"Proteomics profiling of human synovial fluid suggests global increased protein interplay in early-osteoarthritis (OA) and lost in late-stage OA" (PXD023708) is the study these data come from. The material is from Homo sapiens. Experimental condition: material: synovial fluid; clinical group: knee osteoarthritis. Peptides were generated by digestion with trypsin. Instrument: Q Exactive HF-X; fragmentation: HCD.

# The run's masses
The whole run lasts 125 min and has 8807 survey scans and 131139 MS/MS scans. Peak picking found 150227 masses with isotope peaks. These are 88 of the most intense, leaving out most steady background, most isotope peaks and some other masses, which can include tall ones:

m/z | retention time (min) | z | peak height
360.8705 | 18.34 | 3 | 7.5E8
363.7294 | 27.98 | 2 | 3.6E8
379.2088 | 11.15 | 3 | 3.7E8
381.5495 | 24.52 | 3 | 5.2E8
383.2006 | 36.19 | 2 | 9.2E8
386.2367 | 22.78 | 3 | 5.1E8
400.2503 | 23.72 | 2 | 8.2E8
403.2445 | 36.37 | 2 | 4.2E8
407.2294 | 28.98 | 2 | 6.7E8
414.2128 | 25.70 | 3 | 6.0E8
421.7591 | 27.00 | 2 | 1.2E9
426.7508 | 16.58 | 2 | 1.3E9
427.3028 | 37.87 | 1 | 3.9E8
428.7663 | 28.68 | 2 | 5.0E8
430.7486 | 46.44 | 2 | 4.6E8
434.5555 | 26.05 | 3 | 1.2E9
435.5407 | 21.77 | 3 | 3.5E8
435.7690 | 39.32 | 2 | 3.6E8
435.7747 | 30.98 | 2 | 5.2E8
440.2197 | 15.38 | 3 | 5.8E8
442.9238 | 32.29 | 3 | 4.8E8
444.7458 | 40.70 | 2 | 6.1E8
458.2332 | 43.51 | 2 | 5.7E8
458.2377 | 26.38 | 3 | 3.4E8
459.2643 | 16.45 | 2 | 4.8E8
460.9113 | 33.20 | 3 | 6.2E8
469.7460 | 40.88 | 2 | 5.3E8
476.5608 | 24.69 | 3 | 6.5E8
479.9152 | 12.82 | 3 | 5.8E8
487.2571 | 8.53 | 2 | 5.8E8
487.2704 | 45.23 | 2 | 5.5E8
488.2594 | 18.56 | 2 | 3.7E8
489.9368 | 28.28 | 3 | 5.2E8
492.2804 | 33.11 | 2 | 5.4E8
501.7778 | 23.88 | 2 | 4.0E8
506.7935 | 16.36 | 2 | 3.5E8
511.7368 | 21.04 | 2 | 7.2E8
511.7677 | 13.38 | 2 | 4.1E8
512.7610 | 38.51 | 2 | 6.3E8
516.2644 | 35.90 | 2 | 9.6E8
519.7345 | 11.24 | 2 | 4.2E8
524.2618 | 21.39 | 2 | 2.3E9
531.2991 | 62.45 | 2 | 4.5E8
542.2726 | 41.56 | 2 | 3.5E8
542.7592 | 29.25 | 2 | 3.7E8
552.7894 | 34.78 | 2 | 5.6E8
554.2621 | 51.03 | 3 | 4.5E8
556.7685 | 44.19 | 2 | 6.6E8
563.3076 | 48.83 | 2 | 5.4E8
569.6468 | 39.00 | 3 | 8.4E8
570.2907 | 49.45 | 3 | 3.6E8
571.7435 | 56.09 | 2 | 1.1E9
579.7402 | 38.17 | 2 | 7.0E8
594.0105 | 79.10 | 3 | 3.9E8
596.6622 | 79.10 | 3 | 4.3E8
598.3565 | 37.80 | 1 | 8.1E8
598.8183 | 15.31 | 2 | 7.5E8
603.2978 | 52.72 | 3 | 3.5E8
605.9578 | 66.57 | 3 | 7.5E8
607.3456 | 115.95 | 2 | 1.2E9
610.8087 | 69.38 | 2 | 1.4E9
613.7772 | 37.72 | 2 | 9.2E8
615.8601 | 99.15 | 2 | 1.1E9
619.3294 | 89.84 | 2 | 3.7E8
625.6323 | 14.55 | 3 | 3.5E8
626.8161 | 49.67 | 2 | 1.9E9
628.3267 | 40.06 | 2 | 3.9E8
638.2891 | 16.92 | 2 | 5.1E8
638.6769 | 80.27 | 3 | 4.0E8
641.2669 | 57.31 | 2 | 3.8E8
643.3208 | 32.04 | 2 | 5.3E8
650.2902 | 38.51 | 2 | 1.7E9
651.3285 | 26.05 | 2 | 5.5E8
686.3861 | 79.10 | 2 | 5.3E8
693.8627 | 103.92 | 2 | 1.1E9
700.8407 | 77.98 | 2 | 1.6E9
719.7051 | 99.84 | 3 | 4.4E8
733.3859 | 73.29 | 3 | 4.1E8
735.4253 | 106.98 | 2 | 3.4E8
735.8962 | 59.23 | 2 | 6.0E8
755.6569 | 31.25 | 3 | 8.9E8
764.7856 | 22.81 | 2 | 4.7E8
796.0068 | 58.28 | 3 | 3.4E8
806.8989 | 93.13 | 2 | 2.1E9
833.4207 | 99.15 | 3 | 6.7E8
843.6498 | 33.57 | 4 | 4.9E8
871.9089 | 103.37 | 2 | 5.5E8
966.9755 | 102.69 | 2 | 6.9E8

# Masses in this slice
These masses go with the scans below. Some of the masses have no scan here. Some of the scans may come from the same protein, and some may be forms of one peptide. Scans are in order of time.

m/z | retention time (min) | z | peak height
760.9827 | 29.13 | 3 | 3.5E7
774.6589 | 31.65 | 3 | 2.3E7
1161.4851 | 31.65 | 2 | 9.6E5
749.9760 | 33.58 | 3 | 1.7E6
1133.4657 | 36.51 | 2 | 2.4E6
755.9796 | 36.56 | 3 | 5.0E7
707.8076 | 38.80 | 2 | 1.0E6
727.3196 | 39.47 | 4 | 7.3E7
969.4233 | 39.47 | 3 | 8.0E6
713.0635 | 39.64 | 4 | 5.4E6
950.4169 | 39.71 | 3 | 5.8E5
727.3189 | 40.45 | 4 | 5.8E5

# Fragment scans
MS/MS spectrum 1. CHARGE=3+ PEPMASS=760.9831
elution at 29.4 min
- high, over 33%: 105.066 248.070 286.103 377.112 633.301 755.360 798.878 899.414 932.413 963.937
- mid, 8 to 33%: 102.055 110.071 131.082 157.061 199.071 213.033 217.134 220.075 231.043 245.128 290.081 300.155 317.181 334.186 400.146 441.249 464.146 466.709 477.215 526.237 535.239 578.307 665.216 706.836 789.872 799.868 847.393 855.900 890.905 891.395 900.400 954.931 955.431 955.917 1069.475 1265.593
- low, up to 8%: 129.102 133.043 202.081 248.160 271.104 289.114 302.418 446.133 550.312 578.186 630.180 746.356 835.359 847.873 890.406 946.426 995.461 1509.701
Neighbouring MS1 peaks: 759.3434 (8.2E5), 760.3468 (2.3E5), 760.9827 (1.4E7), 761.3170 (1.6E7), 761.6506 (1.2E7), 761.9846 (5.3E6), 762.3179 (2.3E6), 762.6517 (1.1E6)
Peak assignments: nothing assigned
Match: unassigned

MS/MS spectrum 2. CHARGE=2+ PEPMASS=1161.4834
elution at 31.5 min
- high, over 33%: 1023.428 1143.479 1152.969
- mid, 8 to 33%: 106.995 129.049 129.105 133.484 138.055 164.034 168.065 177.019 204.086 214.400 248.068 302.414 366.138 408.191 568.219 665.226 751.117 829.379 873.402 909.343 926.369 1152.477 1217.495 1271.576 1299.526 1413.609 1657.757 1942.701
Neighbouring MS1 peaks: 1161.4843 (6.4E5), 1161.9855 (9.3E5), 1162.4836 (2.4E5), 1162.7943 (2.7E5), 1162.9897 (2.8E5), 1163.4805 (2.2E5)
Peak assignments: b2 (248.07); y3 (408.19); y4 (568.22); b6 (665.23); y14^2+ (829.38); b8 (909.34); y8 (926.37); y9 (1023.43); precursor-H2O^2+ (1152.48); precursor-NH3^2+ (1152.97); y10 (1217.50); b11 (1299.53); y12 (1413.61); y14 (1657.76)
Match: SC(+57.02)ESNSPFPVH(+57.02)PGTAEC(+57.02)C(+57.02)TK
Confidence: 40%
From: Vitamin D-binding protein (GC, P02774), if the peptide is right

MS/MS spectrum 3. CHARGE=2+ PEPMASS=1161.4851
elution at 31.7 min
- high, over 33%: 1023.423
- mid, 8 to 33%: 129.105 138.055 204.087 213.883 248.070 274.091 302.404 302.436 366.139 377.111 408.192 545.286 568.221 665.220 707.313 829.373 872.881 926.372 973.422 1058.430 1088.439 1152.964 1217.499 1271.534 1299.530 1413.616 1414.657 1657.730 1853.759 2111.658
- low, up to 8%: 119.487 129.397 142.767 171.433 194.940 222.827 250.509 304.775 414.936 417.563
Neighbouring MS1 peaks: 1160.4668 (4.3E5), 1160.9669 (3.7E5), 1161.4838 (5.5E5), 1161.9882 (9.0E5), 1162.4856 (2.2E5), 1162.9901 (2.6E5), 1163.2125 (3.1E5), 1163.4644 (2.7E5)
Peak assignments: b2 (248.07); b3 (377.11); y3 (408.19); y4 (568.22); b6 (665.22); y12^2+ (707.31); y14^2+ (829.37); y15^2+ (872.88); y8 (926.37); y17^2+ (973.42); y9 (1023.42); b19^2+ (1088.44); precursor-NH3^2+ (1152.96); y10 (1217.50); b11 (1299.53); y12 (1413.62); y14 (1657.73)
Match: SC(+57.02)ESNSPFPVH(+57.02)PGTAEC(+57.02)C(+57.02)TK
Confidence: 90%
From: Vitamin D-binding protein (GC, P02774)

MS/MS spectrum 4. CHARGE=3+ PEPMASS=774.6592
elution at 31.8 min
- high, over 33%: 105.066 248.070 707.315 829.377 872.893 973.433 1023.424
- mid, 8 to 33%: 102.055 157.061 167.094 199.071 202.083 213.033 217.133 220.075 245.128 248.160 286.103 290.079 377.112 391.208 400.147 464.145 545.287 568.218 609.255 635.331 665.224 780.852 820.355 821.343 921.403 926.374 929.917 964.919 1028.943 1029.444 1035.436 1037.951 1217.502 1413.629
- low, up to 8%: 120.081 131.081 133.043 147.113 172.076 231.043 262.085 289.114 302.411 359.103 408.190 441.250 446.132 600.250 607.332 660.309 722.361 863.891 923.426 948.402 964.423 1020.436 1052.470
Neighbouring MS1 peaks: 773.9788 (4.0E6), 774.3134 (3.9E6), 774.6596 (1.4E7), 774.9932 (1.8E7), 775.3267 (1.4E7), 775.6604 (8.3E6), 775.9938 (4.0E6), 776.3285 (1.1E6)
The same neutral mass as scan 3, in a different charge state and at about the same time. Recurring here: that scan's y8, y9, y10, y12, y12^2+, y14^2+, y15^2+ and y17^2+.
Peak assignments: Imm-E (102.06); Imm-F (120.08); Imm-C(cam) (133.04); y1 (147.11); int. SN (202.08); int. PF-CO (217.13); a2 (220.08); int. PF (245.13); b2 (248.07); y2 (248.16); int. C(+57.02)T (262.09); int. SNS (289.11); int. C(+57.02)E (290.08); b3-H2O (359.10); b3 (377.11); int. PVH(+57.02) (391.21); y3 (408.19); int. PFPV (441.25); b4-H2O (446.13); b4 (464.15); int. PVH(+57.02)PG (545.29); y4 (568.22); y10-H2O^2+ (600.25); y10^2+ (609.26); int. PFPVH(+57.02) (635.33); b6 (665.22); y12^2+ (707.32); y13^2+ (780.85); y14^2+ (829.38); y15-H2O^2+ (863.89); y15^2+ (872.89); y16-NH3^2+ (921.40); y8 (926.37); y16^2+ (929.92); y17-H2O^2+ (964.42); y17-NH3^2+ (964.92); y17^2+ (973.43); y9 (1023.42); y18-H2O^2+ (1028.94); y18-NH3^2+ (1029.44); y18^2+ (1037.95); y10 (1217.50); y12 (1413.63)
Match: SC(+57.02)ESNSPFPVH(+57.02)PGTAEC(+57.02)C(+57.02)TK
Confidence: 90%
From: Vitamin D-binding protein (GC, P02774)

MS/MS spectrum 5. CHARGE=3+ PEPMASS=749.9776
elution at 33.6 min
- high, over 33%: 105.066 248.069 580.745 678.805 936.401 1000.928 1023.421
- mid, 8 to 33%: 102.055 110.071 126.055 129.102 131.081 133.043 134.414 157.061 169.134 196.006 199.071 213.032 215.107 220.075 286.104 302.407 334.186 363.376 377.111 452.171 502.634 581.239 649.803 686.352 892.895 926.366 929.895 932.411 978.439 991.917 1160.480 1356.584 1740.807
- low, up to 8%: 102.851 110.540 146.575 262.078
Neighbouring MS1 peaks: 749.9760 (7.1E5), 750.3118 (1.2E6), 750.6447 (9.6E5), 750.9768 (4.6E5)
Peak assignments: Imm-E (102.06); Imm-H (110.07); y1-H2O (129.10); Imm-C(cam) (133.04); a2 (220.08); b2 (248.07); int. PVH (334.19); b3 (377.11); y10^2+ (580.75); y12^2+ (678.81); y16^2+ (892.90); y8 (926.37); y17^2+ (936.40); y18-H2O^2+ (991.92); y18^2+ (1000.93); y9 (1023.42); y10 (1160.48); y12 (1356.58)
Match: SC(+57.02)ESN(-17.03)SPFPVHPGTAEC(+57.02)C(+57.02)TK
Confidence: 35%
From: Vitamin D-binding protein (GC, P02774), if the peptide is right

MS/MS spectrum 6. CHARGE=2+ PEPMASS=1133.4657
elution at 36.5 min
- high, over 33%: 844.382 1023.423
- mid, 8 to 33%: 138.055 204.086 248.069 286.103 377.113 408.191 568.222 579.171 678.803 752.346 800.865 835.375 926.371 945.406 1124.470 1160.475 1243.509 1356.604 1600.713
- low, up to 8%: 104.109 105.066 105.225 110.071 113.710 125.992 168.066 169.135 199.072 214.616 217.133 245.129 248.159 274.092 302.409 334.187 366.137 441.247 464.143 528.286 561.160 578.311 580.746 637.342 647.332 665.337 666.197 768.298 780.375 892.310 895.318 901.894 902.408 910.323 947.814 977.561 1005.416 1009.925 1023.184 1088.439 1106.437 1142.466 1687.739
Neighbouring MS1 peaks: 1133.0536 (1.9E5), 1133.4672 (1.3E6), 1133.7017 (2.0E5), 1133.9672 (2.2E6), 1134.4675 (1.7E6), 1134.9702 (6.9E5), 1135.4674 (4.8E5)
Against scan 3, the neutral mass is about 56.04 Da lighter. Shared peaks include that scan's b2, b3, y3, y4, y8 and y9. Shifted by that mass, divided by the ion's charge: scan 3's b11 to 1243.51, y17^2+ to 945.41.
Peak assignments: Imm-H (110.07); int. PF-CO (217.13); int. PF (245.13); b2 (248.07); y2 (248.16); int. PVH (334.19); b3 (377.11); y3 (408.19); int. PFPV (441.25); b4 (464.14); b5-H2O (561.16); y4 (568.22); int. PFPVH (578.31); b5 (579.17); y10^2+ (580.75); b6 (666.20); y12^2+ (678.80); y13^2+ (752.35); y6 (768.30); y14^2+ (800.87); y15-H2O^2+ (835.38); y15^2+ (844.38); b8-H2O (892.31); y16^2+ (901.89); b8 (910.32); y8 (926.37); y17^2+ (945.41); y9-H2O (1005.42); y18^2+ (1009.93); y9 (1023.42); b10-H2O (1088.44); b10 (1106.44); precursor-H2O^2+ (1124.47); y10-H2O (1142.47); y10 (1160.48); b11 (1243.51); y12 (1356.60); y14 (1600.71); y15 (1687.74)
Match: SC(+57.02)ESN(+0.98)SPFPVHPGTAEC(+57.02)C(+57.02)TK
Confidence: 99%
From: Vitamin D-binding protein (GC, P02774)

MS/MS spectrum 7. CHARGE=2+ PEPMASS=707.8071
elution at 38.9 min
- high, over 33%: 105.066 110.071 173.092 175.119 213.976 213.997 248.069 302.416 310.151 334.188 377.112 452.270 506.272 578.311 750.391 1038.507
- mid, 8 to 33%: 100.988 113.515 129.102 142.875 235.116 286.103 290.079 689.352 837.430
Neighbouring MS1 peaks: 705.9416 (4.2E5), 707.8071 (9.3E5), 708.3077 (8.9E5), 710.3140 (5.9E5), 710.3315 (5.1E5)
Relative to scan 3, this peptide measures about 907.36 Da lighter. The peaks in common include that scan's b2 and b3. Moved by the same mass: that scan's y10 to 310.15 (y3 here), y12 to 506.27 (y5 here), y14 to 750.39 (y7 here).
Peak assignments: Imm-H (110.07); y2 (173.09); int. HP (235.12); b2 (248.07); int. C(+57.02)E (290.08); y3 (310.15); int. PVH (334.19); b3 (377.11); y5 (506.27); int. PFPVH (578.31); y7 (750.39); y8 (837.43); y10 (1038.51)
Match: SC(+57.02)ESNSPFPVHPG
Confidence: 99%
From: Vitamin D-binding protein (GC, P02774)

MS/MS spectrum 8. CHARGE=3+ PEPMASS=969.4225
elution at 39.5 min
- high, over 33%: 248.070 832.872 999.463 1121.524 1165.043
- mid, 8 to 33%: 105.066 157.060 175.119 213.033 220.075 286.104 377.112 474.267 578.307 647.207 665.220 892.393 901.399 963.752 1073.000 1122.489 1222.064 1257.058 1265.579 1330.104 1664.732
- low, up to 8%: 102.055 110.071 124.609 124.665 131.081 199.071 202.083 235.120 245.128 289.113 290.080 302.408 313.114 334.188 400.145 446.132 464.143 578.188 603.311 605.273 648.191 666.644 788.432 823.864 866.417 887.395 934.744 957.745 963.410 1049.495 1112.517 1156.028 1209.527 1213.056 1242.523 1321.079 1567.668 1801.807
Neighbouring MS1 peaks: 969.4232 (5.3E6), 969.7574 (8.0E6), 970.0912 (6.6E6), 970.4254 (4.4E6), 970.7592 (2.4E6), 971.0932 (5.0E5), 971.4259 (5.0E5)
Relative to scan 4, the neutral mass is about 584.29 Da heavier. Shared peaks include scan 4's b2, b3, b4 and b6. Shifted by that mass, divided by the ion's charge: that scan's y10 to 1801.81 (y15 here), y10^2+ to 901.40 (y15^2+ here), y12^2+ to 999.46 (y17^2+ here), y13^2+ to 1073.00 (y18^2+ here), y14^2+ to 1121.52 (y19^2+ here).
Peak assignments: Imm-E (102.06); Imm-H (110.07); y1 (175.12); int. SN (202.08); a2 (220.08); int. HP (235.12); int. PF (245.13); b2 (248.07); int. SNS (289.11); int. C(+57.02)E (290.08); int. PVH (334.19); b3 (377.11); b4-H2O (446.13); b4 (464.14); y4 (474.27); b5 (578.19); int. PFPVH (578.31); y5 (603.31); y9^2+ (605.27); b6-H2O (647.21); b6-NH3 (648.19); b6 (665.22); y6 (788.43); y14-H2O^2+ (823.86); y14^2+ (832.87); y15-H2O^2+ (892.39); y15^2+ (901.40); precursor-H2O^3+ (963.41); precursor-NH3^3+ (963.75); y17^2+ (999.46); y8 (1049.50); y18^2+ (1073.00); y19-H2O^2+ (1112.52); y19^2+ (1121.52); y20-H2O^2+ (1156.03); y20^2+ (1165.04); y9 (1209.53); y21-H2O^2+ (1213.06); y21^2+ (1222.06); b11 (1242.52); y22-NH3^2+ (1257.06); y22^2+ (1265.58); y23-H2O^2+ (1321.08); y23^2+ (1330.10); y13 (1567.67); y14 (1664.73); y15 (1801.81)
Match: SC(+57.02)ESNSPFPVHPGTAEC(+57.02)C(+57.02)TK(+57.02)EGLER
Confidence: 90%
From: Vitamin D-binding protein (GC, P02774)

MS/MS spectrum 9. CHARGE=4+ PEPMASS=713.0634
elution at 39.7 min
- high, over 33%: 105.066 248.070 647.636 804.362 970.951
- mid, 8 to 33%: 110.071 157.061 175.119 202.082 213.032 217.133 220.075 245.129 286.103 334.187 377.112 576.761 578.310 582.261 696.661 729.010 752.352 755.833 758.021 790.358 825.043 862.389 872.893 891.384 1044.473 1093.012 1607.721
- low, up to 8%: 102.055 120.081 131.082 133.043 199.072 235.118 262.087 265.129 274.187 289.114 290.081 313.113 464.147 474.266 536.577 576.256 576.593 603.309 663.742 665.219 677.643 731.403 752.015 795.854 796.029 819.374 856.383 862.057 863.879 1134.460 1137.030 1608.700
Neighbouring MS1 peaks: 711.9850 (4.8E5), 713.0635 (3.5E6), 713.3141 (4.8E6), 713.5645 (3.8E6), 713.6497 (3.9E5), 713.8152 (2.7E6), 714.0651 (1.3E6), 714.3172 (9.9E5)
Against scan 8, this peptide measures about 57.02 Da lighter. Recurring here: that scan's b2, b3, b4, b6, y1, y4 and y5. Moved by the same mass, divided by the ion's charge: that scan's y6 to 731.40, y9^2+ to 576.76, y14 to 1607.72, y14^2+ to 804.36, y15^2+ to 872.89.
Peak assignments: Imm-E (102.06); Imm-H (110.07); Imm-F (120.08); Imm-C(cam) (133.04); y1 (175.12); int. SN (202.08); int. PF-CO (217.13); a2 (220.08); int. HP (235.12); int. PF (245.13); b2 (248.07); int. C(+57.02)T (262.09); int. SNS (289.11); int. C(+57.02)E (290.08); int. PVH (334.19); b3 (377.11); b4 (464.15); y4 (474.27); y14^3+ (536.58); y9^2+ (576.76); int. PFPVH (578.31); y15^3+ (582.26); y5 (603.31); y17^3+ (647.64); b6 (665.22); y18^3+ (696.66); y19^3+ (729.01); y6 (731.40); y13^2+ (755.83); y20^3+ (758.02); y14-NH3^2+ (795.85); y21^3+ (796.03); y14^2+ (804.36); y22^3+ (825.04); y15-H2O^2+ (863.88); y15^2+ (872.89); y17^2+ (970.95); y19^2+ (1093.01); y14 (1607.72)
Match: SC(+57.02)ESNSPFPVHPGTAEC(+57.02)C(+57.02)TKEGLER
Confidence: 99%
From: Vitamin D-binding protein (GC, P02774)

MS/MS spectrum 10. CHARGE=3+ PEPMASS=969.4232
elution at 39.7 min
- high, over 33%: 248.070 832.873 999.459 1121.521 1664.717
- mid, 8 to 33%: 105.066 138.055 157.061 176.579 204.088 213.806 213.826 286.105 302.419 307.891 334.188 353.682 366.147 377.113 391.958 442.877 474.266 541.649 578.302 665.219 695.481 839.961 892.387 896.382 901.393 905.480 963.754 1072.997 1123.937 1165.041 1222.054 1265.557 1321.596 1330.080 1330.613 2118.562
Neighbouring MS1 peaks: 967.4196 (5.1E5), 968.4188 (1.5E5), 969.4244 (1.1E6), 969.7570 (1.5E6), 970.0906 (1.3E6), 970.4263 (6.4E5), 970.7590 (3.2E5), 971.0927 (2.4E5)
Peak assignments: b2 (248.07); int. PVH (334.19); b3 (377.11); y4 (474.27); b6 (665.22); y14^2+ (832.87); y15-H2O^2+ (892.39); y15^2+ (901.39); precursor-NH3^3+ (963.75); y17^2+ (999.46); y18^2+ (1073.00); y19^2+ (1121.52); y20^2+ (1165.04); y21^2+ (1222.05); y22^2+ (1265.56); y23-NH3^2+ (1321.60); y23^2+ (1330.08); y14 (1664.72)
Match: SC(+57.02)ESNSPFPVHPGTAEC(+57.02)C(+57.02)TK(+57.02)EGLER
Confidence: 30%
From: Vitamin D-binding protein (GC, P02774), if the peptide is right

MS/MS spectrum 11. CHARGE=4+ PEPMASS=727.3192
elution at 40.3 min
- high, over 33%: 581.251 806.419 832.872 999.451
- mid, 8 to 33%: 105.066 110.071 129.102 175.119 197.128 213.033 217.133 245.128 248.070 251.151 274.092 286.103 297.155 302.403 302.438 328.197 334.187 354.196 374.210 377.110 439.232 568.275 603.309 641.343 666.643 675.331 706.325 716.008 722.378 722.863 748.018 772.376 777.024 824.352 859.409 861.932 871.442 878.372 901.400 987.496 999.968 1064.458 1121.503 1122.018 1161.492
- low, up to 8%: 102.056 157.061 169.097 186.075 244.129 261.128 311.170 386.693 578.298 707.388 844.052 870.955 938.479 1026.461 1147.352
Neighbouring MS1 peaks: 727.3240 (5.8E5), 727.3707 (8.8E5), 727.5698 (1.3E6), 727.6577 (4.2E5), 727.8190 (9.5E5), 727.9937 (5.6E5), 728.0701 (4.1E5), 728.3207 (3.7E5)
Peak assignments: Imm-E (102.06); Imm-H (110.07); y1 (175.12); b2 (248.07); int. PVH (334.19); b3 (377.11); y5 (603.31); y17^3+ (666.64); y19^3+ (748.02); y20^3+ (777.02); y14-NH3^2+ (824.35); y14^2+ (832.87); y22^3+ (844.05); y15^2+ (901.40); y17^2+ (999.45)
Match: SC(+57.02)ESNSPFPVHPGTAEC(+57.02)C(+57.02)TK(+57.02)EGLER
Confidence: 35%
From: Vitamin D-binding protein (GC, P02774), if the peptide is right

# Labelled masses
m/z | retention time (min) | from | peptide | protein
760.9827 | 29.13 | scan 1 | not assigned | -
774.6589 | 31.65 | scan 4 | SC(+57.02)ESNSPFPVH(+57.02)PGTAEC(+57.02)C(+57.02)TK | GC
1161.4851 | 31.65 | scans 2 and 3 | SC(+57.02)ESNSPFPVH(+57.02)PGTAEC(+57.02)C(+57.02)TK | GC
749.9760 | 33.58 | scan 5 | SC(+57.02)ESN(-17.03)SPFPVHPGTAEC(+57.02)C(+57.02)TK (only a guess) | GC, if the peptide is right
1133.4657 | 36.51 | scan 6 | SC(+57.02)ESN(+0.98)SPFPVHPGTAEC(+57.02)C(+57.02)TK | GC
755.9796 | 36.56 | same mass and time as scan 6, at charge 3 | SC(+57.02)ESN(+0.98)SPFPVHPGTAEC(+57.02)C(+57.02)TK | GC
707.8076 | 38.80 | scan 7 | SC(+57.02)ESNSPFPVHPG | GC
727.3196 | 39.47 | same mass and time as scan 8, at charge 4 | SC(+57.02)ESNSPFPVHPGTAEC(+57.02)C(+57.02)TK(+57.02)EGLER | GC
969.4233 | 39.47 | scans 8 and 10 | SC(+57.02)ESNSPFPVHPGTAEC(+57.02)C(+57.02)TK(+57.02)EGLER | GC
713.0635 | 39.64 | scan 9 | SC(+57.02)ESNSPFPVHPGTAEC(+57.02)C(+57.02)TKEGLER | GC
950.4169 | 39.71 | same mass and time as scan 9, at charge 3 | SC(+57.02)ESNSPFPVHPGTAEC(+57.02)C(+57.02)TKEGLER | GC
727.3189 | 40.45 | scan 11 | SC(+57.02)ESNSPFPVHPGTAEC(+57.02)C(+57.02)TK(+57.02)EGLER (only a guess) | GC, if the peptide is right

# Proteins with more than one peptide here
- Scans 3, 4, 6, 7, 8 and 9: 3 peptides of Vitamin D-binding protein (GC, P02774). These scans cover residues 95-119 of its 474 residues. Scans 2, 5, 10 and 11 may belong here too.